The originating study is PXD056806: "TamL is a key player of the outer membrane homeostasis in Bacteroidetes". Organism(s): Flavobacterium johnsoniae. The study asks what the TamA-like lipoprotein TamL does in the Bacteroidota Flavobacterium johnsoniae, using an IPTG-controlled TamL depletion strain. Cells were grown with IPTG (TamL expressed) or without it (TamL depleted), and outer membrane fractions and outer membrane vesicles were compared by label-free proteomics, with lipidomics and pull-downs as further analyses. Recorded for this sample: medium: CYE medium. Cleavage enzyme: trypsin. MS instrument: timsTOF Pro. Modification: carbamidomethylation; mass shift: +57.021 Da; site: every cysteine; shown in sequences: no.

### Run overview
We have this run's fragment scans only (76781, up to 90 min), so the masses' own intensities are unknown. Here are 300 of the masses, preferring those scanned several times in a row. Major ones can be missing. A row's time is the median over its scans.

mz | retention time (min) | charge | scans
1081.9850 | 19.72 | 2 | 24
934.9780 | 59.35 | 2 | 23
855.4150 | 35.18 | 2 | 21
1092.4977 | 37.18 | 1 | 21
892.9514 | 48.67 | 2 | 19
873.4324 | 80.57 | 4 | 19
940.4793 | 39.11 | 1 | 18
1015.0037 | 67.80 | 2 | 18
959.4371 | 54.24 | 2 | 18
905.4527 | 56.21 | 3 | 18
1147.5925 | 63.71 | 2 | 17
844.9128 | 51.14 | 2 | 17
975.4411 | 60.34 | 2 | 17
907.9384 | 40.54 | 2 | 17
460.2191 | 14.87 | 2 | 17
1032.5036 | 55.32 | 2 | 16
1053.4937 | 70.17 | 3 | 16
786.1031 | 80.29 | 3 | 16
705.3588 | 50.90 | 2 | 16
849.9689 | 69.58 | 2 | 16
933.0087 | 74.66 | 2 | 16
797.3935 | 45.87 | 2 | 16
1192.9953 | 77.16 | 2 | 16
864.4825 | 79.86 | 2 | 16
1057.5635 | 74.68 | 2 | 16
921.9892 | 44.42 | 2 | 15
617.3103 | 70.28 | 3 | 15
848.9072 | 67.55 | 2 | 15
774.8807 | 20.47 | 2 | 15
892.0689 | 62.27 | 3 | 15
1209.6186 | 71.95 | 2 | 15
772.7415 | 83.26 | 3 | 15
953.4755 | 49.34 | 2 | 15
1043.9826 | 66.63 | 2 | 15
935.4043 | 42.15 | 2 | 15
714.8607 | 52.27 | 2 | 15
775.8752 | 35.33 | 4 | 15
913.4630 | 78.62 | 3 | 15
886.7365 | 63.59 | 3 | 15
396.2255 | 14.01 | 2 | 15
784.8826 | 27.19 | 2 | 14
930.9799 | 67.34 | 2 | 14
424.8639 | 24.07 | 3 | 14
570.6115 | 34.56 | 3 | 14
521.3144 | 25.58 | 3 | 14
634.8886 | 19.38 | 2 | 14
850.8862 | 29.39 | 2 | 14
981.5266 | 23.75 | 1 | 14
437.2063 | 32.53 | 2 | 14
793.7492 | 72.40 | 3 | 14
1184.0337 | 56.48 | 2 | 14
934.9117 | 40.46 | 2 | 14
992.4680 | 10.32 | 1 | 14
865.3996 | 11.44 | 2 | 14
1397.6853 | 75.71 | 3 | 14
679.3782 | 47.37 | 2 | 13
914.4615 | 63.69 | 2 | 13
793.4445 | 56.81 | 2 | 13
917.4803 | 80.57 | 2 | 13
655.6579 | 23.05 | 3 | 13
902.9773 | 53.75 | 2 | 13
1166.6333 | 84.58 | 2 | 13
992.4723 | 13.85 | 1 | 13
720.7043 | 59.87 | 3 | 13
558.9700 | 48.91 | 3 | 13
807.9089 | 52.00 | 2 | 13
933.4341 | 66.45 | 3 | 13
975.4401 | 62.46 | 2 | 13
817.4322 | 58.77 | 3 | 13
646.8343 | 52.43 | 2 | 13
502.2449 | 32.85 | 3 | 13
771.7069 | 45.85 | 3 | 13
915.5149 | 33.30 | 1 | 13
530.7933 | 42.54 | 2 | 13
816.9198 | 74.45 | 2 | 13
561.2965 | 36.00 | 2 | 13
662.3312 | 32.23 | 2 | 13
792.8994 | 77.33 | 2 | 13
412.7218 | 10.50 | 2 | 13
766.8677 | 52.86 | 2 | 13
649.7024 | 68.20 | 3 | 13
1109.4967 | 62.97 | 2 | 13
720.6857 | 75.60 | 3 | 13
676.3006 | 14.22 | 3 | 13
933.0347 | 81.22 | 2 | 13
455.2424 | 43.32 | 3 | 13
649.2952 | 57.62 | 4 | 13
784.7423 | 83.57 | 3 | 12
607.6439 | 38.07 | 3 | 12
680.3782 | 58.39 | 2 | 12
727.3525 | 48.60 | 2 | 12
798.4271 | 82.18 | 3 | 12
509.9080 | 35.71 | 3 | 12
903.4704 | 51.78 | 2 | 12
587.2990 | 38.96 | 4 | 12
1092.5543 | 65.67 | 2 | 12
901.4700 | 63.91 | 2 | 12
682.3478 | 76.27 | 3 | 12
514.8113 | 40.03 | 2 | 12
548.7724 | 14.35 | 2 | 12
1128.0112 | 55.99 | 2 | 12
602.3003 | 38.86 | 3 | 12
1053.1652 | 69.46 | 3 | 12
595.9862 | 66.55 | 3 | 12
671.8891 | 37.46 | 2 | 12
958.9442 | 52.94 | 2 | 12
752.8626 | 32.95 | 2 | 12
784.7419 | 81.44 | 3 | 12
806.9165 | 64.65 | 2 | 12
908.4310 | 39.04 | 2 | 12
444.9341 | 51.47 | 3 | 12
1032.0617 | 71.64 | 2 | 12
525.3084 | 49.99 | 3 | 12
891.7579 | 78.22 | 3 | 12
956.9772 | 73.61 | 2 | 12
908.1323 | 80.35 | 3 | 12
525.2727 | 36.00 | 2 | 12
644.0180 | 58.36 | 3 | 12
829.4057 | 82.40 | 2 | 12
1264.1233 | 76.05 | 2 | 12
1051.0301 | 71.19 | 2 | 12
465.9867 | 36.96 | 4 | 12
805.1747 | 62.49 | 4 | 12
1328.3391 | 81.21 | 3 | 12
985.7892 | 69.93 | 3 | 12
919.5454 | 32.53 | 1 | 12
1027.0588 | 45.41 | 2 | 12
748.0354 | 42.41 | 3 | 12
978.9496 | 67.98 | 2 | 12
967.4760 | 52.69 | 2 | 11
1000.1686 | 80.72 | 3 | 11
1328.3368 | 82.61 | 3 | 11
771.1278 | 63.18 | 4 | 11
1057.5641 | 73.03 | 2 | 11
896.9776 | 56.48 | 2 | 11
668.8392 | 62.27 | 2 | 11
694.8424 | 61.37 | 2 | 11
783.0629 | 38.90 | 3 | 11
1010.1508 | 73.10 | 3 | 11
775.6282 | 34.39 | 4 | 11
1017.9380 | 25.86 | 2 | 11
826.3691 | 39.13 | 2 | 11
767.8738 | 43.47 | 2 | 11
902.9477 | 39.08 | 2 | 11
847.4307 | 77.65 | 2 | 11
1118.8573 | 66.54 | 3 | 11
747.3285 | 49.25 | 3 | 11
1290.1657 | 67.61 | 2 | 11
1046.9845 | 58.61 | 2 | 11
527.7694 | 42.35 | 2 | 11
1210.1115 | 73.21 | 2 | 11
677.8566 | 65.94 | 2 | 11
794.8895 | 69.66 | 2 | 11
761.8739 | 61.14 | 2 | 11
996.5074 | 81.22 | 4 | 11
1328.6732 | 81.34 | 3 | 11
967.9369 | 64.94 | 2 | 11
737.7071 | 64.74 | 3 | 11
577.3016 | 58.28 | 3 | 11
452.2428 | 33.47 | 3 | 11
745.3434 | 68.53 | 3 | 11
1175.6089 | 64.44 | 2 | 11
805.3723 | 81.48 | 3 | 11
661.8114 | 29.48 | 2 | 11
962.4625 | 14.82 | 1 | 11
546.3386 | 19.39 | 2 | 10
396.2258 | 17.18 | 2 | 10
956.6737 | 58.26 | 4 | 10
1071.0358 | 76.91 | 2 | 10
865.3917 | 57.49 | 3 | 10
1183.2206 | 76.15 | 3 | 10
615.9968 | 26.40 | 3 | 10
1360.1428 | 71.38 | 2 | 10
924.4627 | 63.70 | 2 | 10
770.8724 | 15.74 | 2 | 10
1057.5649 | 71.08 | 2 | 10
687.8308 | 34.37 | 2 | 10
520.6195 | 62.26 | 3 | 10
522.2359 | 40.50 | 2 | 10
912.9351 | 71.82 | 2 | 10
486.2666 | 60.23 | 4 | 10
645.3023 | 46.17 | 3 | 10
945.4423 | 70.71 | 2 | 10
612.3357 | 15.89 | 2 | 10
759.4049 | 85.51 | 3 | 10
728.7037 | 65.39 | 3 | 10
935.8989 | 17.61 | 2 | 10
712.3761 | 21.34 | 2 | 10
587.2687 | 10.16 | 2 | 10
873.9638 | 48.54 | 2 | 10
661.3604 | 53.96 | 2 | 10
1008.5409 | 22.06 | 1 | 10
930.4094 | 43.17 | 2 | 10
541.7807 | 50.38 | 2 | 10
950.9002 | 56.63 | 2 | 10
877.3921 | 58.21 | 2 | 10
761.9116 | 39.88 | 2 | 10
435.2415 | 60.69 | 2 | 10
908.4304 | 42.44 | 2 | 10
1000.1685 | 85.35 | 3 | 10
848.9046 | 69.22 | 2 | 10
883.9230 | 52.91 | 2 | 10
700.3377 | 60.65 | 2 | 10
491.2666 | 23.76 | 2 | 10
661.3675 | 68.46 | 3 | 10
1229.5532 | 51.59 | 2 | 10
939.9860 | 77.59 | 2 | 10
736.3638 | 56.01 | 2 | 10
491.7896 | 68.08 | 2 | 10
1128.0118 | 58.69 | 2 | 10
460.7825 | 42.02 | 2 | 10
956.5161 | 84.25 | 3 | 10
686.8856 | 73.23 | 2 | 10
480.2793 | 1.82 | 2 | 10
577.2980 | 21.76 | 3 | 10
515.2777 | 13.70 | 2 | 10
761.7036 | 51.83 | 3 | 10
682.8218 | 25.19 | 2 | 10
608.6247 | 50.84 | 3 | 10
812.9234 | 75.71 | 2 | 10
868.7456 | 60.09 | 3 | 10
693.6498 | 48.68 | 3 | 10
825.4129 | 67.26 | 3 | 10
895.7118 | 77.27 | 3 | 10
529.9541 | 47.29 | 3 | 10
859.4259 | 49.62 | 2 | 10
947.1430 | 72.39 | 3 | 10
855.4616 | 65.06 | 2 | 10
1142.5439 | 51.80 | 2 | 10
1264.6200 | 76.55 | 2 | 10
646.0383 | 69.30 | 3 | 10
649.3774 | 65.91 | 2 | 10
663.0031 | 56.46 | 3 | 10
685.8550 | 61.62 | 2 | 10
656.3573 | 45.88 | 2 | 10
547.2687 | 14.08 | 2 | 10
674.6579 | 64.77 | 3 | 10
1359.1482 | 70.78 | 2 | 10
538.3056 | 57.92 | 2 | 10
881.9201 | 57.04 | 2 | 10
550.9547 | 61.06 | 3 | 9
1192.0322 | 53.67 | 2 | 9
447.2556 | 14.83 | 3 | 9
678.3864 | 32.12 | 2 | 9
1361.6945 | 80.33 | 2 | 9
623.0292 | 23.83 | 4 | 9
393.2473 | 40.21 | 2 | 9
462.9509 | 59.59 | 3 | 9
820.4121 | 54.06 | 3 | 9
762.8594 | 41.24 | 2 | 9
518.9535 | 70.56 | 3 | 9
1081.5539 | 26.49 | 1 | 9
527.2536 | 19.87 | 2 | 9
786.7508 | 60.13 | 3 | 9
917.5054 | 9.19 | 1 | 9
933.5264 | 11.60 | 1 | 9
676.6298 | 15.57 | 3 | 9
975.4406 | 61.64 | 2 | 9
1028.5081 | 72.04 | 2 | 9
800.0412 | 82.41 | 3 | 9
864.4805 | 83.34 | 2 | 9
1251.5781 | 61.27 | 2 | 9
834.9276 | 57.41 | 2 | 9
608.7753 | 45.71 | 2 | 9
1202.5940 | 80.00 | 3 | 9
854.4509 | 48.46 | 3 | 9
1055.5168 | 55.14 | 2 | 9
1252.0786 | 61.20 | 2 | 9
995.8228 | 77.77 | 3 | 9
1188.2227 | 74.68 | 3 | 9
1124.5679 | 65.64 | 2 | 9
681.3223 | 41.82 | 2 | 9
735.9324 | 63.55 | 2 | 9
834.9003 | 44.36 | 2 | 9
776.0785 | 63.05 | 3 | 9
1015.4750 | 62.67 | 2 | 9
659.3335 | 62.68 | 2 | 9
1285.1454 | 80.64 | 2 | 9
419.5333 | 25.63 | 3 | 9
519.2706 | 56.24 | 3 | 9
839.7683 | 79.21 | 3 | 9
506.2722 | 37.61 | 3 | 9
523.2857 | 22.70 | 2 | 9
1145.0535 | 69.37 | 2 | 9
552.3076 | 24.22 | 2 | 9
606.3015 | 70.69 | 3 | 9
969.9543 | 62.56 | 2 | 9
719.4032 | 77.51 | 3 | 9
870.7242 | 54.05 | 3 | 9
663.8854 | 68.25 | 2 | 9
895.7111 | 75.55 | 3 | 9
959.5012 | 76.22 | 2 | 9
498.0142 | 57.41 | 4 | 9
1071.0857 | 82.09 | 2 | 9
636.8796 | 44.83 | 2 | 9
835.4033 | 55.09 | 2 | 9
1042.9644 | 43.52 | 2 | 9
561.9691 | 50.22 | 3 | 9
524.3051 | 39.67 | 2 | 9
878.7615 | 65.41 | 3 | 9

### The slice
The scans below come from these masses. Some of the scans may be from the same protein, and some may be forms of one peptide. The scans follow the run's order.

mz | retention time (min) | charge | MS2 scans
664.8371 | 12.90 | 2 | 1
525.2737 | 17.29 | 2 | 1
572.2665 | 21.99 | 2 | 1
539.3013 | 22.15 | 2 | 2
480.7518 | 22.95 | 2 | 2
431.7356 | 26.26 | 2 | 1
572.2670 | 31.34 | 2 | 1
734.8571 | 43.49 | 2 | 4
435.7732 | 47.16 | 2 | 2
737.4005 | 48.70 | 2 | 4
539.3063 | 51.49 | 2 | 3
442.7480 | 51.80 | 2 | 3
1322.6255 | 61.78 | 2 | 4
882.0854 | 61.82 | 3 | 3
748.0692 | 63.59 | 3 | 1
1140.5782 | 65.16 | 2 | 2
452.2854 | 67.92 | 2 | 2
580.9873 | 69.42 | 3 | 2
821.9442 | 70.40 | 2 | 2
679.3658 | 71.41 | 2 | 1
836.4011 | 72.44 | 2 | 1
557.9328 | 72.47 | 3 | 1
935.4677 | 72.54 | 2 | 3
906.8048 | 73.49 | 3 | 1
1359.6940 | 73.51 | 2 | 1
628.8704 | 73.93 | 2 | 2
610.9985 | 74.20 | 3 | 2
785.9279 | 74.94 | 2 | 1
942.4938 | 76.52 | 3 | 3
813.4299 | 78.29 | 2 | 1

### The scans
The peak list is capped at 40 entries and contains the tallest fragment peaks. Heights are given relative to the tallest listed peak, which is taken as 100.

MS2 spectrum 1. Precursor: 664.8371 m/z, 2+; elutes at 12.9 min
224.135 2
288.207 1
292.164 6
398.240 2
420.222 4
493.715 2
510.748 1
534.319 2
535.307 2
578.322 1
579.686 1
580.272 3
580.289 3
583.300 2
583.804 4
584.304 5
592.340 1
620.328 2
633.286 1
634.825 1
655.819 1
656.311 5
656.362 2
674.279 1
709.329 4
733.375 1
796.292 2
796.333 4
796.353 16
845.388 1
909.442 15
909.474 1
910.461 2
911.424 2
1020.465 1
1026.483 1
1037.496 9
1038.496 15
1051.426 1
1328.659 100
Peak identities: 580.289 = y4 | 709.329 = y5 | 796.353 = y6 | 909.442 = y7 | 1037.496 = y8 | 583.300 = y9^2 | 292.164 = b2 | 420.222 = b3 | 1026.483 = b8 | 1020.465 = y8-NH3 | 655.819 = p-H2O^2 | 656.311 = p-NH3^2 | 1328.659 = p
Ranking: {"YKQLSENYQR": "near certain"}
Source protein: Cobalt-zinc-cadmium resistance protein CzcA (SAMN05444388_1253, A0A1M6Y2J2)

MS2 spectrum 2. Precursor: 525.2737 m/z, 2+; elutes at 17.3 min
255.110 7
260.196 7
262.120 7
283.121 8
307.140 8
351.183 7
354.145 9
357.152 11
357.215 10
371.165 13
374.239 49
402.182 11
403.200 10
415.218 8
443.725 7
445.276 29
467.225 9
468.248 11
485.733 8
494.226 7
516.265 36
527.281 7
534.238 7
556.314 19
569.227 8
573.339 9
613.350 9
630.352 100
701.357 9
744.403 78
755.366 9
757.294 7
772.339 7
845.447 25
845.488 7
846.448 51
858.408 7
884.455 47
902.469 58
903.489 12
Peak identities: 260.196 = y2 | 374.239 = y3 | 445.276 = y4 | 573.339 = y5 | 630.352 = y6 | 744.403 = y7 | 845.447 = y8 | 902.469 = y9 | 357.215 = y3-NH3 | 556.314 = y5-NH3 | 884.455 = y9-H2O | 402.182 = b4-H2O | 772.339 = b8-H2O | 516.265 = p-H2O^2 | 371.165 = int. NGQA
Ranking: {"FGTNGQANLK": "near certain"}
Source protein: TonB-dependent receptor (Fjoh_1875, A5FIR8)

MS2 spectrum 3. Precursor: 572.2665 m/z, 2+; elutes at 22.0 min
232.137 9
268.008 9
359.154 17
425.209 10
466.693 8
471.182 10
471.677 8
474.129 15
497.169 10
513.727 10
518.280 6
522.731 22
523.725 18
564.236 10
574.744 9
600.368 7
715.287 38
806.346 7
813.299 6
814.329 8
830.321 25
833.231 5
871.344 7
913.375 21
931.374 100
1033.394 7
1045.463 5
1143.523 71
Peak identities: 715.287 = y6 | 830.321 = y7 | 931.374 = y8 | 522.731 = y9^2 | 813.299 = y7-NH3 | 513.727 = y9-H2O^2 | 1143.523 = p
Ranking: {"VLTDSDLDQ[+0.9840]H": "toss-up"}
Source protein: Integral membrane protein TerC (Fjoh_2343, A5FHE0), if the peptide is right

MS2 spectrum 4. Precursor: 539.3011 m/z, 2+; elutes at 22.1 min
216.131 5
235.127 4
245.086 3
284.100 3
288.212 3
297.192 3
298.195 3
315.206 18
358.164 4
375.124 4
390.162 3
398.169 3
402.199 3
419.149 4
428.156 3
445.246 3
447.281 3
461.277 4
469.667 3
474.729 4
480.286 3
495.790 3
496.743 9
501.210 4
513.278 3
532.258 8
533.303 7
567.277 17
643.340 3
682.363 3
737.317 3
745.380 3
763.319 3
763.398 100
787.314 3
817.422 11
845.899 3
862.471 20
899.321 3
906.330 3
Peak identities: 567.277 = y5 | 763.398 = y7 | 862.471 = y8 | 495.790 = y9^2 | 216.131 = b2 | 315.206 = b3 | 402.199 = y4-H2O | 745.380 = y7-H2O | 297.192 = b3-H2O
Ranking: {"SKVPVFESGK": "very likely"}
Source protein: TonB-dependent receptor (Fjoh_1875, A5FIR8)

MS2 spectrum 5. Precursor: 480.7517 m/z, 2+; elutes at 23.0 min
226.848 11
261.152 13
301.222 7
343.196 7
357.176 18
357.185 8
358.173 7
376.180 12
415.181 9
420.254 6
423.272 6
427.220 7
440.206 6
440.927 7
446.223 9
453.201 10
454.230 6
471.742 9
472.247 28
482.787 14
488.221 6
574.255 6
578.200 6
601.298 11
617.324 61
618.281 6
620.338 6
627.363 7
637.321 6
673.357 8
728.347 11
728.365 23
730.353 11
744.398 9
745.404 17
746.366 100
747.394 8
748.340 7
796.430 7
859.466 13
Peak identities: 261.152 = y2 | 376.180 = y3 | 617.324 = y6 | 746.366 = y7 | 859.466 = y8 | 472.247 = b5 | 358.173 = y3-H2O | 728.365 = y7-H2O | 454.230 = b5-H2O | 471.742 = p-H2O^2 | 357.176 = int. GALD
Ranking: {"TLEGALDNK": "near certain"}
Source protein: TonB-dependent receptor (Fjoh_1875, A5FIR8)

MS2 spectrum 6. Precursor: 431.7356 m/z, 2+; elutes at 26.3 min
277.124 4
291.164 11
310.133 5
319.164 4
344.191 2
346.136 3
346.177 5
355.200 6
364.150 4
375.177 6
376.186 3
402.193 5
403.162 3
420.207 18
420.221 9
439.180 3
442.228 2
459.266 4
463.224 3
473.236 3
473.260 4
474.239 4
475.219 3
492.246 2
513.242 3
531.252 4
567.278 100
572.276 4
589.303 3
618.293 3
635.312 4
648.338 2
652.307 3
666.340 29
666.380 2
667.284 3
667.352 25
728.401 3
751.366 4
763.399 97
Peak identities: 291.164 = y3 | 420.207 = y4 | 567.278 = y5 | 666.340 = y6 | 763.399 = y7 | 402.193 = y4-H2O | 648.338 = y6-H2O | 346.136 = int. FES-H2O | 364.150 = int. FES | 376.186 = int. VFE | 473.236 = int. PVFE
Ranking: {"VPVFESGK": "near certain"}
Source protein: TonB-dependent receptor (Fjoh_1875, A5FIR8)

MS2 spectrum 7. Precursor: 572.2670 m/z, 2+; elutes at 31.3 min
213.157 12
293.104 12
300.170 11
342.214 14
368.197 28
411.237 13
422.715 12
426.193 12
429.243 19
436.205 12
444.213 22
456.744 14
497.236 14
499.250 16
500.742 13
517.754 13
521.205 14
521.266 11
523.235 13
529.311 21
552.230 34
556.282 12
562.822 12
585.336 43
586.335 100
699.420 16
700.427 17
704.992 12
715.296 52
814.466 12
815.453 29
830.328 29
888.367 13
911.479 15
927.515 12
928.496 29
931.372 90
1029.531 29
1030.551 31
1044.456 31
Peak identities: 715.296 = y6 | 830.328 = y7 | 931.372 = y8 | 1044.456 = y9 | 213.157 = b2 | 429.243 = b4
Ranking: {"VLTDSDLDQ[+0.9840]H": "toss-up"}
Source protein: Integral membrane protein TerC (Fjoh_2343, A5FHE0), if the peptide is right

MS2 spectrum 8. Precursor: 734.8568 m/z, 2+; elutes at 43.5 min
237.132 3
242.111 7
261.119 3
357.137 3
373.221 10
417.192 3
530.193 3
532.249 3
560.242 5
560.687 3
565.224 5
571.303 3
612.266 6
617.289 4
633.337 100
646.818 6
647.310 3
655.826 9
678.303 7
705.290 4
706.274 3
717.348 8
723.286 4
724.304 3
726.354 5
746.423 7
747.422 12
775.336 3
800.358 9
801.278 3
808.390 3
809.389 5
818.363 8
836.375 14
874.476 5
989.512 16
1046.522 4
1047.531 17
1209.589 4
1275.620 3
Peak identities: 373.221 = y3 | 633.337 = y5 | 746.423 = y6 | 874.476 = y7 | 989.512 = y8 | 1046.522 = y9 | 1209.589 = y10 | 655.826 = y11^2 | 723.286 = b7 | 836.375 = b8 | 646.818 = y11-H2O^2 | 647.310 = y11-NH3^2 | 242.111 = b3-H2O | 705.290 = b7-H2O | 706.274 = b7-NH3 | 818.363 = b8-H2O | 808.390 = a8 | 726.354 = p-NH3^2
Ranking: {"GTTYGDQIPYTPR": "near certain"}
Source protein: TonB-dependent receptor (Fjoh_1875, A5FIR8)

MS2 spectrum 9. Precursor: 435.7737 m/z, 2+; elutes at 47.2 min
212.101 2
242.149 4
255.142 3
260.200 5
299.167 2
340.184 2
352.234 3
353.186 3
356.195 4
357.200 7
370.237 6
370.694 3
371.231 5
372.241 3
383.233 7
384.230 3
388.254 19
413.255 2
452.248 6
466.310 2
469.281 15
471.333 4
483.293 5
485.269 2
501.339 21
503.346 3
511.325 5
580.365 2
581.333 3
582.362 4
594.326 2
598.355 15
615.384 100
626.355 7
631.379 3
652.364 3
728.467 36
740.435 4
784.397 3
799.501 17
Peak identities: 260.200 = y2 | 388.254 = y3 | 501.339 = y4 | 615.384 = y5 | 728.467 = y6 | 799.501 = y7 | 483.293 = b5 | 371.231 = y3-NH3 | 598.355 = y5-NH3 | 353.186 = b4-NH3 | 594.326 = b6-NH3 | 242.149 = int. IQ | 356.195 = int. NIQ
Ranking: {"AAINIQLK": "near certain"}
Source protein: Cobalt-zinc-cadmium resistance protein CzcA (SAMN05444388_1253, A0A1M6Y2J2)

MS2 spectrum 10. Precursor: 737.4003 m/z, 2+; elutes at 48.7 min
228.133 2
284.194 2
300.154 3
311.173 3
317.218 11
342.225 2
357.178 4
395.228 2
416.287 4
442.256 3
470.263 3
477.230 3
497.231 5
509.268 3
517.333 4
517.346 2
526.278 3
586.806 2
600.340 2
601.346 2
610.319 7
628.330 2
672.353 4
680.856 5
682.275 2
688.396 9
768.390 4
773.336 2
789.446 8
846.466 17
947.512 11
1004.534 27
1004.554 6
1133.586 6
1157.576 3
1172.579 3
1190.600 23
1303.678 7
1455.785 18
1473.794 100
Peak identities: 317.218 = y3 | 416.287 = y4 | 517.333 = y5 | 688.396 = y7 | 789.446 = y8 | 395.228 = y8^2 | 846.466 = y9 | 947.512 = y10 | 1004.534 = y11 | 1133.586 = y12 | 1190.600 = y13 | 1303.678 = y14 | 680.856 = y15^2 | 284.194 = b3 | 470.263 = b5 | 628.330 = b7 | 1157.576 = b13 | 1172.579 = y13-H2O | 586.806 = y13-H2O^2 | 672.353 = y15-NH3^2 | 509.268 = b6-H2O | 610.319 = b7-H2O | 768.390 = b9-H2O | 1473.794 = p | 228.133 = int. GIG | 300.154 = int. IGE | 357.178 = int. GIGE
Ranking: {"IGIGEGTGTGNTVLGK": "near certain"}
Source protein: Trimeric autotransporter adhesin (Fjoh_2050, A5FI90)

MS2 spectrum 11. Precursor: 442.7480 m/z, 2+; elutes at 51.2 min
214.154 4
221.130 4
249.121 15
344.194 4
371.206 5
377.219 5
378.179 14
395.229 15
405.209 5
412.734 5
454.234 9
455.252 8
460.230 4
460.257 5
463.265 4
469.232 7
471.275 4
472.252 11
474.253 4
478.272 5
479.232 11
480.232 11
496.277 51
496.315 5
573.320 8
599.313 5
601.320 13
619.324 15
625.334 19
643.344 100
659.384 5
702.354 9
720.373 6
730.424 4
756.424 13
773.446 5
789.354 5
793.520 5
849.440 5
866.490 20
Peak identities: 395.229 = y3 | 496.277 = y4 | 643.344 = y5 | 756.424 = y6 | 377.219 = y3-H2O | 478.272 = y4-H2O | 625.334 = y5-H2O | 371.206 = b3-H2O | 472.252 = b4-H2O | 619.324 = b5-H2O | 720.373 = b6-H2O | 214.154 = a2
Ranking: {"QIFTFTK": "near certain"}
Source protein: Trimeric autotransporter adhesin (Fjoh_2050, A5FI90)

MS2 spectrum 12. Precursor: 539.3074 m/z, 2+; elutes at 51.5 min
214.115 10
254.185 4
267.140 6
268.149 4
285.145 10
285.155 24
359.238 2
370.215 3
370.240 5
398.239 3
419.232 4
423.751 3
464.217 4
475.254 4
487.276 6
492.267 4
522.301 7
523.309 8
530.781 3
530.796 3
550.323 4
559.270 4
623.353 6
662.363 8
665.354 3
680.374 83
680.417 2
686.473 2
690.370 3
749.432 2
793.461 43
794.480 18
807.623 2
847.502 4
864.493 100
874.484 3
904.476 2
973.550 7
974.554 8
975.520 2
Peak identities: 359.238 = y3 | 522.301 = y4 | 623.353 = y5 | 680.374 = y6 | 793.461 = y7 | 864.493 = y8 | 214.115 = b2 | 285.155 = b3 | 398.239 = b4 | 662.363 = y6-H2O | 423.751 = y8-H2O^2 | 267.140 = b3-H2O | 530.796 = p-NH3^2
Ranking: {"NVAIGTYALR": "near certain"}
Source protein: Trimeric autotransporter adhesin (Fjoh_2050, A5FI90)

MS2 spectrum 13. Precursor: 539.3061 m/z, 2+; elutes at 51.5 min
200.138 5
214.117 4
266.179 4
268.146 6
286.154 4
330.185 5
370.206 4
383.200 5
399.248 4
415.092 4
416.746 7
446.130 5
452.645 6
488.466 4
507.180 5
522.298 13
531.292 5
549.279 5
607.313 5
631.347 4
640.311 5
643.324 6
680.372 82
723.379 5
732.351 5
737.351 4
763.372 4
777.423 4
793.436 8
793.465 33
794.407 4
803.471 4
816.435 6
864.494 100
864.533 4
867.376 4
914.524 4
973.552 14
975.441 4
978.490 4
The same precursor as scan 12 and at about the same time. Recurring here: that scan's b2, y4, y6, y7 and y8.
Peak identities: 522.298 = y4 | 680.372 = y6 | 793.465 = y7 | 864.494 = y8 | 214.117 = b2
Ranking: {"NVAIGTYALR": "very likely"}
Source protein: Trimeric autotransporter adhesin (Fjoh_2050, A5FI90)

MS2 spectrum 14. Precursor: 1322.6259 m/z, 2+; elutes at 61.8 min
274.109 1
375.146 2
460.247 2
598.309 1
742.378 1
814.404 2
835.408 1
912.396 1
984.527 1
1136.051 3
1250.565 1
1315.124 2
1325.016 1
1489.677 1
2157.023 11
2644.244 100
Peak identities: 912.396 = y8 | 2157.023 = y20 | 375.146 = b4 | 814.404 = b8 | 2644.244 = p
Ranking: {"TSADIPQTGITADYGQINSAYNDTK": "toss-up"}
Source protein: Cobalt-zinc-cadmium resistance protein CzcA (SAMN05444388_1253, A0A1M6Y2J2), if the peptide is right

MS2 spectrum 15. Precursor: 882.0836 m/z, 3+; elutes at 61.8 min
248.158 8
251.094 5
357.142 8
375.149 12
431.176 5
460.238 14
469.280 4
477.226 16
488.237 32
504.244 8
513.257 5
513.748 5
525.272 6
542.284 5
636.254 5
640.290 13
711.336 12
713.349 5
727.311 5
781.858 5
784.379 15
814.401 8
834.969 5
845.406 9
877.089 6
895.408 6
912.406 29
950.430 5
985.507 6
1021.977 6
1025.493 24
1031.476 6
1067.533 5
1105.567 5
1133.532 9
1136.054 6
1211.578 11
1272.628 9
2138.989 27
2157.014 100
Peak identities: 248.158 = y2 | 477.226 = y4 | 640.290 = y5 | 711.336 = y6 | 912.406 = y8 | 1025.493 = y9 | 513.257 = y9^2 | 2157.014 = y20 | 375.149 = b4 | 488.237 = b5 | 713.349 = b7 | 814.401 = b8 | 504.244 = y9-H2O^2 | 1021.977 = y19-NH3^2 | 2138.989 = y20-H2O | 357.142 = b4-H2O | 1067.533 = b11-H2O | 460.238 = a5
Ranking: {"TSADIPQTGITADYGQINSAYNDTK": "very likely"}
Source protein: Cobalt-zinc-cadmium resistance protein CzcA (SAMN05444388_1253, A0A1M6Y2J2)

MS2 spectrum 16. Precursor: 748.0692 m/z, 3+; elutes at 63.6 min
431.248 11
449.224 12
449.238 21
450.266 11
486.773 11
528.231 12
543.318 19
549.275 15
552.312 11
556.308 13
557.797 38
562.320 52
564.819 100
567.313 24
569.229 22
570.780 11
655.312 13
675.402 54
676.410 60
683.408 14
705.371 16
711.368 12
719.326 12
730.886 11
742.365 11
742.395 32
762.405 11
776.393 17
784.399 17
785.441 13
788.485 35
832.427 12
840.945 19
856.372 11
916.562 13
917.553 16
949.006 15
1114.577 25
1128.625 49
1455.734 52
Peak identities: 449.238 = y4 | 562.320 = y5 | 675.402 = y6 | 788.485 = y7 | 916.562 = y8 | 1128.625 = y10 | 564.819 = y10^2 | 543.318 = b5 | 785.441 = b7 | 1114.577 = b10 | 557.797 = b10^2 | 784.399 = b14^2 | 840.945 = b15^2 | 450.266 = y8-NH3^2 | 556.308 = y10-NH3^2 | 549.275 = b10-NH3^2 | 655.312 = b12-NH3^2 | 832.427 = b15-NH3^2 | 742.395 = p-NH3^3 | 567.313 = int. PDQIL
Ranking: {"IKVSDLETNNPDQILITNSK": "very likely"}
Source protein: Trimeric autotransporter adhesin (Fjoh_2050, A5FI90)

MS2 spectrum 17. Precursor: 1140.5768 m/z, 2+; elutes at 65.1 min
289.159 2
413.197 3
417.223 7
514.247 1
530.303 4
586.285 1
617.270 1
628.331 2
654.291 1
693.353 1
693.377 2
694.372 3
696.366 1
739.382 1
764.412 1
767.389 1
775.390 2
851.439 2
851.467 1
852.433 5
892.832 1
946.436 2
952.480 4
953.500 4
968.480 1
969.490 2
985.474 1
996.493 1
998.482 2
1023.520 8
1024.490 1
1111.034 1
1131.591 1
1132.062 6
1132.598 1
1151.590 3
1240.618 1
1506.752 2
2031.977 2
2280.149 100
Peak identities: 289.159 = y2 | 417.223 = y3 | 530.303 = y4 | 693.377 = y5 | 764.412 = y6 | 851.439 = y7 | 952.480 = y8 | 1023.520 = y9 | 1151.590 = y10 | 1506.752 = y13 | 1024.490 = y18-H2O^2 | 413.197 = b4-H2O | 998.482 = b9-H2O | 1240.618 = b11-NH3 | 1131.591 = p-H2O^2 | 1132.062 = p-NH3^2 | 2280.149 = p
Ranking: {"ITESITENQLQATSAYLQNR": "near certain"}
Source protein: Cobalt-zinc-cadmium resistance protein CzcA (SAMN05444388_1253, A0A1M6Y2J2)

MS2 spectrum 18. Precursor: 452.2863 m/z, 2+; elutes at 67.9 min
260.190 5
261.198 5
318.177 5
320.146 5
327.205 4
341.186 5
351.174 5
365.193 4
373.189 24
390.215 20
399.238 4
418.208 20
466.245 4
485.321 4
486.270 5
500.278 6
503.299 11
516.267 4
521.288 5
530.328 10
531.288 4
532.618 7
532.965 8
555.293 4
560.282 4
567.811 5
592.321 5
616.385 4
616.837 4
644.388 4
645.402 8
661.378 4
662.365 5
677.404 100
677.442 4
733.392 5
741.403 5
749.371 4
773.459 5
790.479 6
Peak identities: 677.404 = y6 | 790.479 = y7 | 530.328 = b5 | 644.388 = b6 | 503.299 = y4-H2O | 773.459 = y7-NH3 | 616.385 = a6 | 418.208 = int. VGFN
Ranking: {"IIVGFNIK": "very likely"}
Source protein: Cobalt-zinc-cadmium resistance protein CzcA (SAMN05444388_1253, A0A1M6Y2J2)

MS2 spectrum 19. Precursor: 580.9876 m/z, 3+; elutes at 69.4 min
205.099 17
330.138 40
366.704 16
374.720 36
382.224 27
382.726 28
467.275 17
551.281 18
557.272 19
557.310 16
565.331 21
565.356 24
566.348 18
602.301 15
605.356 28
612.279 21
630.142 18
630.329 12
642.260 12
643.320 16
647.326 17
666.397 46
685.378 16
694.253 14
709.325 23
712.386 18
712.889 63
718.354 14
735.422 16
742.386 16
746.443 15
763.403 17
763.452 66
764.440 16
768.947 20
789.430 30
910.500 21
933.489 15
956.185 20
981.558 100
Peak identities: 565.356 = y4 | 666.397 = y5 | 763.452 = y6 | 382.224 = y6^2 | 910.500 = y7 | 981.558 = y8 | 712.386 = y12^2 | 768.947 = y13^2 | 205.099 = b2 | 647.326 = b6 | 742.386 = b7-H2O
Ranking: {"FGISQNIAFPTVYKR": "near certain"}
Source protein: Cobalt-zinc-cadmium resistance protein CzcA (SAMN05444388_1253, A0A1M6Y2J2)

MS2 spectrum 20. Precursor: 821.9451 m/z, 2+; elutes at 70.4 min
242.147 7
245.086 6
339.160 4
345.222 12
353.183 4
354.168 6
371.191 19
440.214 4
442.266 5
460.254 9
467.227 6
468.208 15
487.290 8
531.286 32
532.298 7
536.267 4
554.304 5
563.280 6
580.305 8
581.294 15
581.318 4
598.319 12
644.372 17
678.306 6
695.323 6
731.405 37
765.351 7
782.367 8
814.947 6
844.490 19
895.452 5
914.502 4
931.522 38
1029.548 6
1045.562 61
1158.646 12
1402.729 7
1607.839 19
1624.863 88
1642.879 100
Peak identities: 345.222 = y3 | 460.254 = y4 | 531.286 = y5 | 644.372 = y6 | 731.405 = y7 | 844.490 = y8 | 931.522 = y9 | 1045.562 = y10 | 1158.646 = y11 | 242.147 = b2 | 371.191 = b3 | 598.319 = b5 | 914.502 = y9-NH3 | 353.183 = b3-H2O | 354.168 = b3-NH3 | 467.227 = b4-H2O | 468.208 = b4-NH3 | 580.305 = b5-H2O | 581.294 = b5-NH3 | 782.367 = b7-NH3 | 895.452 = b8-NH3 | 1642.879 = p
Ranking: {"QLENLNSLSIADAVR": "near certain"}
Source protein: TonB-dependent receptor (Fjoh_1875, A5FIR8)

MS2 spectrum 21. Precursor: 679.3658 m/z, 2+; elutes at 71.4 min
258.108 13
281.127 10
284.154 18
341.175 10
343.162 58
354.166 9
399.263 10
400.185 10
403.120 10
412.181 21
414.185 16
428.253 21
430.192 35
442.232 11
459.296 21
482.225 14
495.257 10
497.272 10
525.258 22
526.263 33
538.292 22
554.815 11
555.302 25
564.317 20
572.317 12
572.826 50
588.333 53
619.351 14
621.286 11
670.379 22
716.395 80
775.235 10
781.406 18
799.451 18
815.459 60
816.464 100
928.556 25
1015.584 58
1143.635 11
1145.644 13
Peak identities: 459.296 = y4 | 588.333 = y5 | 716.395 = y6 | 815.459 = y7 | 928.556 = y8 | 1015.584 = y9 | 1143.635 = y10 | 572.317 = y10^2 | 343.162 = b3 | 430.192 = b4 | 412.181 = b4-H2O | 525.258 = b5-H2O | 258.108 = int. QE | 428.253 = int. VQSI | 442.232 = int. ELQA
Ranking: {"DVQSIVQELQAK": "very likely"}
Source protein: Cobalt-zinc-cadmium resistance protein CzcA (SAMN05444388_1253, A0A1M6Y2J2)

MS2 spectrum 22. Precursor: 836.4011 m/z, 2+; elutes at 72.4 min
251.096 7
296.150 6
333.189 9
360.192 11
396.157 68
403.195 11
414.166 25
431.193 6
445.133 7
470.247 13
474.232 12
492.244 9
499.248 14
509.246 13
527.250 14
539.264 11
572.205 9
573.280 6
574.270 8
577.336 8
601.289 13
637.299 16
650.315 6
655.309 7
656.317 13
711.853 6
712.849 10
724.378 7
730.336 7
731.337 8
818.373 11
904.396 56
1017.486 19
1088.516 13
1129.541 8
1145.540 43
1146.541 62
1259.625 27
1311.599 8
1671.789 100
Peak identities: 333.189 = y2 | 470.247 = y3 | 601.289 = y4 | 730.336 = y5 | 904.396 = y7 | 1017.486 = y8 | 509.246 = y8^2 | 1088.516 = y9 | 1145.540 = y10 | 573.280 = y10^2 | 414.166 = b3 | 527.250 = b4 | 655.309 = b6 | 396.157 = b3-H2O | 637.299 = b6-H2O | 1671.789 = p
Ranking: {"YSYLGAISSEMHWK": "toss-up", "YSYLGALSSEMHWK": "toss-up"}
Source protein: TonB-dependent receptor (Fjoh_1875, A5FIR8)

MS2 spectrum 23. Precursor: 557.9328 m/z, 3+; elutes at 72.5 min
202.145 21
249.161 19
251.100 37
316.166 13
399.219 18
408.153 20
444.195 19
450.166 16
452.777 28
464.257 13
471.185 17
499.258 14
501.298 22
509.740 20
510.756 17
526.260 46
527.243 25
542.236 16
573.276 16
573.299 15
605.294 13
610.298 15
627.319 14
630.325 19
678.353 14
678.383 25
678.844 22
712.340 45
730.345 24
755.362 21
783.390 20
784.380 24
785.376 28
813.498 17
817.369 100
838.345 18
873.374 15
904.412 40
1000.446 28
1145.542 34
Peak identities: 730.345 = y5 | 817.369 = y6 | 904.412 = y7 | 1145.542 = y10 | 573.276 = y10^2 | 251.100 = b2 | 527.243 = b4 | 316.166 = y2-NH3 | 444.195 = y7-NH3^2 | 1000.446 = y8-NH3 | 499.258 = a4
Ranking: {"YSYLGAISSEMHWK": "toss-up", "YSYLGALSSEMHWK": "toss-up"}
Source protein: TonB-dependent receptor (Fjoh_1875, A5FIR8)

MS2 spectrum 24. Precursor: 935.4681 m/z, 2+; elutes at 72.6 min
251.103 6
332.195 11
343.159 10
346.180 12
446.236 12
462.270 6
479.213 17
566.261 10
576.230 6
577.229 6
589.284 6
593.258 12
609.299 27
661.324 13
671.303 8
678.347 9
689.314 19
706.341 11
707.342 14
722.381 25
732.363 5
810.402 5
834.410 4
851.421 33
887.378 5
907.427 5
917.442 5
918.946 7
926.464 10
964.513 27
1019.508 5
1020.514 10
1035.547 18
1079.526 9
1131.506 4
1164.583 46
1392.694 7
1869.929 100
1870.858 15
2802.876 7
Peak identities: 332.195 = y3 | 446.236 = y4 | 609.299 = y5 | 722.381 = y6 | 851.421 = y7 | 964.513 = y8 | 1035.547 = y9 | 1164.583 = y10 | 251.103 = b2 | 479.213 = b4 | 593.258 = b5 | 706.341 = b6 | 1019.508 = b9 | 834.410 = y7-NH3 | 346.180 = b3-H2O | 576.230 = b5-NH3 | 689.314 = b6-NH3 | 1131.506 = b10-NH3 | 678.347 = a6 | 926.464 = p-H2O^2 | 1869.929 = p | 343.159 = int. LDN
Ranking: {"YSLDNIEAIELYNGQK": "near certain"}
Source protein: TonB-dependent receptor (Fjoh_1875, A5FIR8)

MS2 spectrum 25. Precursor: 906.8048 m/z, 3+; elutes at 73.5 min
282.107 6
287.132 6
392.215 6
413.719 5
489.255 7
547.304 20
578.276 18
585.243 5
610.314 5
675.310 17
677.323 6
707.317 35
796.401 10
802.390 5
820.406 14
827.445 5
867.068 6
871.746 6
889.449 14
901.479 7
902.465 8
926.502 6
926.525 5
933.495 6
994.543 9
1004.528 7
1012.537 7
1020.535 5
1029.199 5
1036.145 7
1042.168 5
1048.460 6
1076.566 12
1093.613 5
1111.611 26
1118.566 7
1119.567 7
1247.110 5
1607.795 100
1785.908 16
Peak identities: 392.215 = y4 | 578.276 = y6 | 707.317 = y7 | 820.406 = y8 | 933.495 = y9 | 1004.528 = y10 | 1118.566 = y11 | 610.314 = y12^2 | 1607.795 = y15 | 1012.537 = b10 | 1111.611 = b11 | 1785.908 = b17 | 802.390 = y8-H2O | 994.543 = b10-H2O | 1093.613 = b11-H2O | 675.310 = int. PYQTNA | 1119.567 = y11 13C
Ranking: {"ILSNGNNLVSVPYQTNALIEADSTGK": "very likely"}
Source protein: Trimeric autotransporter adhesin (Fjoh_2050, A5FI90)

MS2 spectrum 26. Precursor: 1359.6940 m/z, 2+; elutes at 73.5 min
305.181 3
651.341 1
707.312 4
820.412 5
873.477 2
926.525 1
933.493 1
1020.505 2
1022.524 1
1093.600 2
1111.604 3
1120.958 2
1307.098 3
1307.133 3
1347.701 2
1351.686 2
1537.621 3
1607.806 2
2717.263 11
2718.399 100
Same neutral mass as scan 25, in a different charge state and at about the same time. Shared peaks include that scan's b11, y7, y8, y9 and y15.
Peak identities: 305.181 = y3 | 707.312 = y7 | 820.412 = y8 | 933.493 = y9 | 1347.701 = y13 | 1607.806 = y15 | 1111.604 = b11 | 1093.600 = b11-H2O | 2718.399 = p
Ranking: {"ILSNGNNLVSVPYQTNALIEADSTGK": "toss-up"}
Source protein: Trimeric autotransporter adhesin (Fjoh_2050, A5FI90), if the peptide is right

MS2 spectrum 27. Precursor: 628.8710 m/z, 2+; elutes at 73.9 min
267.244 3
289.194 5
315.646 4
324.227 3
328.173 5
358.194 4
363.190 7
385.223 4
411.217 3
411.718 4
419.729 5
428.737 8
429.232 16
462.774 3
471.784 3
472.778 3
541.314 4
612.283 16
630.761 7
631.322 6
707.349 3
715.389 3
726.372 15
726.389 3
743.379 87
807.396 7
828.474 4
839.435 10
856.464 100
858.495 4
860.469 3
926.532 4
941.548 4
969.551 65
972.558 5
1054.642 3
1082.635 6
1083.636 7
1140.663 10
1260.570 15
Peak identities: 328.173 = b3 | 743.379 = b7 | 856.464 = b8 | 428.737 = b8^2 | 969.551 = b9 | 1082.635 = b10 | 411.217 = b4-H2O | 612.283 = b6-H2O | 363.190 = b7-H2O^2 | 839.435 = b8-NH3 | 419.729 = b8-H2O^2 | 715.389 = a7 | 828.474 = a8 | 941.548 = a9 | 1054.642 = a10 | 1083.636 = b10 13C
Ranking: {"RGNTNSILLLGV": "near certain"}
Source protein: Trimeric autotransporter adhesin (Fjoh_2050, A5FI90)

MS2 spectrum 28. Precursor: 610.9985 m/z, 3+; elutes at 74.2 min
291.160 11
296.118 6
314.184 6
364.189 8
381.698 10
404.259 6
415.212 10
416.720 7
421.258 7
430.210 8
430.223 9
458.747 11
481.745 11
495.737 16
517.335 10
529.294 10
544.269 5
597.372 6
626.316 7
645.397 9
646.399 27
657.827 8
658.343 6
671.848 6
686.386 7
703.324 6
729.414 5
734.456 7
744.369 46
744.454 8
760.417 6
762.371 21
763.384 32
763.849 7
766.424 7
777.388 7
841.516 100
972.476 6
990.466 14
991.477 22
Peak identities: 517.335 = y5 | 645.397 = y6 | 744.454 = y7 | 841.516 = y8 | 421.258 = y8^2 | 762.371 = b6 | 381.698 = b6^2 | 430.223 = b7^2 | 990.466 = b8 | 495.737 = b8^2 | 544.269 = b9^2 | 657.827 = b11^2 | 415.212 = b3-H2O | 744.369 = b6-H2O | 972.476 = b8-H2O
Ranking: {"EFRIESPMPVQILSGK": "very likely"}
Source protein: TonB-dependent receptor (Fjoh_1875, A5FIR8)

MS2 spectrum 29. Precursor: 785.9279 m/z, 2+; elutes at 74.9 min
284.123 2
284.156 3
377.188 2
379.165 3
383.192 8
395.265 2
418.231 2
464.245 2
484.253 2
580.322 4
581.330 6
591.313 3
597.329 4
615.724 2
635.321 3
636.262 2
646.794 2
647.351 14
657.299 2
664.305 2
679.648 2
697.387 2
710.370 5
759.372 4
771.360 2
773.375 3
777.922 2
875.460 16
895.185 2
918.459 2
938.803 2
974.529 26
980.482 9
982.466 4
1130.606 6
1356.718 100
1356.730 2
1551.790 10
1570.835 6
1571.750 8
Peak identities: 647.351 = y5 | 875.460 = y7 | 974.529 = y8 | 1130.606 = y10 | 1356.718 = y12 | 597.329 = b6 | 759.372 = y6-NH3 | 284.123 = int. PEG | 383.192 = int. PEGV | 581.330 = int. PEGVVV
Ranking: {"TLPEGVVVEPFLDR": "very likely"}
Source protein: Cobalt-zinc-cadmium resistance protein CzcA (SAMN05444388_1253, A0A1M6Y2J2)

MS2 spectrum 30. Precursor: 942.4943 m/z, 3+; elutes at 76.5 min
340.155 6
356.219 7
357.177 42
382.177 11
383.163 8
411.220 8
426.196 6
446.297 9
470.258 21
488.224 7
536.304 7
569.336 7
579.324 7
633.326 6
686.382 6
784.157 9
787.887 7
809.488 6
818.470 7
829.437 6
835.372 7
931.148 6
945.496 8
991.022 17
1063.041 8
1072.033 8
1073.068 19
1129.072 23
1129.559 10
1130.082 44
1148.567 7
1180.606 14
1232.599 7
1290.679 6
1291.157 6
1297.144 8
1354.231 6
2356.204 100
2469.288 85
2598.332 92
Peak identities: 1129.072 = y20^2 | 2356.204 = y21 | 2469.288 = y22 | 2598.332 = y23 | 357.177 = b3 | 470.258 = b4 | 1063.041 = y19-H2O^2 | 1291.157 = y23-NH3^2 | 356.219 = int. LEI
Ranking: {"NLEIVNYYESEGLKNAAVVTETIQK": "very likely"}
Source protein: Cobalt-zinc-cadmium resistance protein CzcA (SAMN05444388_1253, A0A1M6Y2J2)

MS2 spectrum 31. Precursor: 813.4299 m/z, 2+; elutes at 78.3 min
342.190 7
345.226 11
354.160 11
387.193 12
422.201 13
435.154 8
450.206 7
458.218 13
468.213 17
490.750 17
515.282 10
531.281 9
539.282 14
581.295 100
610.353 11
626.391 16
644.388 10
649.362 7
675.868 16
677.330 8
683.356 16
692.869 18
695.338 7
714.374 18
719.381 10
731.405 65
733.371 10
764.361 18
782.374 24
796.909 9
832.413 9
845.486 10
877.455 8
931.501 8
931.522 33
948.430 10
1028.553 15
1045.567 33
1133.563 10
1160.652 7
Against scan 20, this peptide measures about 17.03 Da lighter. The peaks in common include that scan's y3, y5, y7, y9 and y10. Moved by the same mass: scan 20's b5 to 581.295.
Peak identities: 345.226 = y3 | 531.281 = y5 | 731.405 = y7 | 931.522 = y9 | 1045.567 = y10 | 468.213 = b4 | 581.295 = b5 | 695.338 = b6 | 782.374 = b7 | 714.374 = y7-NH3 | 1028.553 = y10-NH3 | 692.869 = y13-NH3^2 | 450.206 = b4-H2O | 677.330 = b6-H2O | 764.361 = b7-H2O | 877.455 = b8-H2O
Ranking: {"[-17.0265]-QLENLNSLSIADAVR": "near certain"}
Source protein: TonB-dependent receptor (Fjoh_1875, A5FIR8)

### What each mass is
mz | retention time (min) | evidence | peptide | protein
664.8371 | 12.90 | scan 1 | YKQLSENYQR | Cobalt-zinc-cadmium resistance protein CzcA (A0A1M6Y2J2)
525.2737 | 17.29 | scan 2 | FGTNGQANLK | TonB-dependent receptor (A5FIR8)
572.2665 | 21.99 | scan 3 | VLTDSDLDQ[+0.9840]H (uncertain) | Integral membrane protein TerC (A5FHE0), if the peptide is right
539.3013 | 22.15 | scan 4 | SKVPVFESGK | TonB-dependent receptor (A5FIR8)
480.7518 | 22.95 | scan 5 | TLEGALDNK | TonB-dependent receptor (A5FIR8)
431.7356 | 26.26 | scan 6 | VPVFESGK | TonB-dependent receptor (A5FIR8)
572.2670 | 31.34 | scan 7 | VLTDSDLDQ[+0.9840]H (only a guess) | Integral membrane protein TerC (A5FHE0), if the peptide is right
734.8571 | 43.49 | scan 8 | GTTYGDQIPYTPR | TonB-dependent receptor (A5FIR8)
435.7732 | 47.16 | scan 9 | AAINIQLK | Cobalt-zinc-cadmium resistance protein CzcA (A0A1M6Y2J2)
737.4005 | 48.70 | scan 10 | IGIGEGTGTGNTVLGK | Trimeric autotransporter adhesin (A5FI90)
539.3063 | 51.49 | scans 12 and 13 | NVAIGTYALR | Trimeric autotransporter adhesin (A5FI90)
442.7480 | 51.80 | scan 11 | QIFTFTK | Trimeric autotransporter adhesin (A5FI90)
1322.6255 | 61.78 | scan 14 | TSADIPQTGITADYGQINSAYNDTK (uncertain) | Cobalt-zinc-cadmium resistance protein CzcA (A0A1M6Y2J2), if the peptide is right
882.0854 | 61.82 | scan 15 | TSADIPQTGITADYGQINSAYNDTK | Cobalt-zinc-cadmium resistance protein CzcA (A0A1M6Y2J2)
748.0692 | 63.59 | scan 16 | IKVSDLETNNPDQILITNSK | Trimeric autotransporter adhesin (A5FI90)
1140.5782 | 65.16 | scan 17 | ITESITENQLQATSAYLQNR | Cobalt-zinc-cadmium resistance protein CzcA (A0A1M6Y2J2)
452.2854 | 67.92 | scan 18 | IIVGFNIK | Cobalt-zinc-cadmium resistance protein CzcA (A0A1M6Y2J2)
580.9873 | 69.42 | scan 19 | FGISQNIAFPTVYKR | Cobalt-zinc-cadmium resistance protein CzcA (A0A1M6Y2J2)
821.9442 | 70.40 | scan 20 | QLENLNSLSIADAVR | TonB-dependent receptor (A5FIR8)
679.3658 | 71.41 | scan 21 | DVQSIVQELQAK | Cobalt-zinc-cadmium resistance protein CzcA (A0A1M6Y2J2)
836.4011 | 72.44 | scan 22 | YSYLGAISSEMHWK (I or L uncertain) | TonB-dependent receptor (A5FIR8)
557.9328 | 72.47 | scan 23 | YSYLGAISSEMHWK (I or L uncertain) | TonB-dependent receptor (A5FIR8)
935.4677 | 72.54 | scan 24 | YSLDNIEAIELYNGQK | TonB-dependent receptor (A5FIR8)
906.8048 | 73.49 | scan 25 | ILSNGNNLVSVPYQTNALIEADSTGK | Trimeric autotransporter adhesin (A5FI90)
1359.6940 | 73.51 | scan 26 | ILSNGNNLVSVPYQTNALIEADSTGK (uncertain) | Trimeric autotransporter adhesin (A5FI90), if the peptide is right
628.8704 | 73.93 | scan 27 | RGNTNSILLLGV | Trimeric autotransporter adhesin (A5FI90)
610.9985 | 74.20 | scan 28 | EFRIESPMPVQILSGK | TonB-dependent receptor (A5FIR8)
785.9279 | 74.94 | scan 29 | TLPEGVVVEPFLDR | Cobalt-zinc-cadmium resistance protein CzcA (A0A1M6Y2J2)
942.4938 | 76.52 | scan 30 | NLEIVNYYESEGLKNAAVVTETIQK | Cobalt-zinc-cadmium resistance protein CzcA (A0A1M6Y2J2)
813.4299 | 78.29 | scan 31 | [-17.0265]-QLENLNSLSIADAVR | TonB-dependent receptor (A5FIR8)

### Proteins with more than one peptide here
- Scans 1, 9, 15, 17, 18, 19, 21, 29 and 30: 9 peptides of Cobalt-zinc-cadmium resistance protein CzcA (SAMN05444388_1253, A0A1M6Y2J2). These scans cover residues 318-331, 828-835, 838-849, 1102-1141, 1221-1228 and 1348-1402 of its 1446 residues. Scan 14 may belong here too.
- Scans 2, 4, 5, 6, 8, 20, 22, 23, 24, 28 and 31: 9 peptides of TonB-dependent receptor (Fjoh_1875, A5FIR8). These scans cover residues 58-88, 139-154, 174-183, 262-271, 337-345, 391-404 and 575-587 of its 681 residues.
- Scans 10, 11, 12, 13, 16, 25 and 27: 6 peptides of Trimeric autotransporter adhesin (Fjoh_2050, A5FI90). These scans cover residues 8-27, 74-89, 204-213, 296-321 and 409-427 of its 427 residues. Scan 26 may belong here too.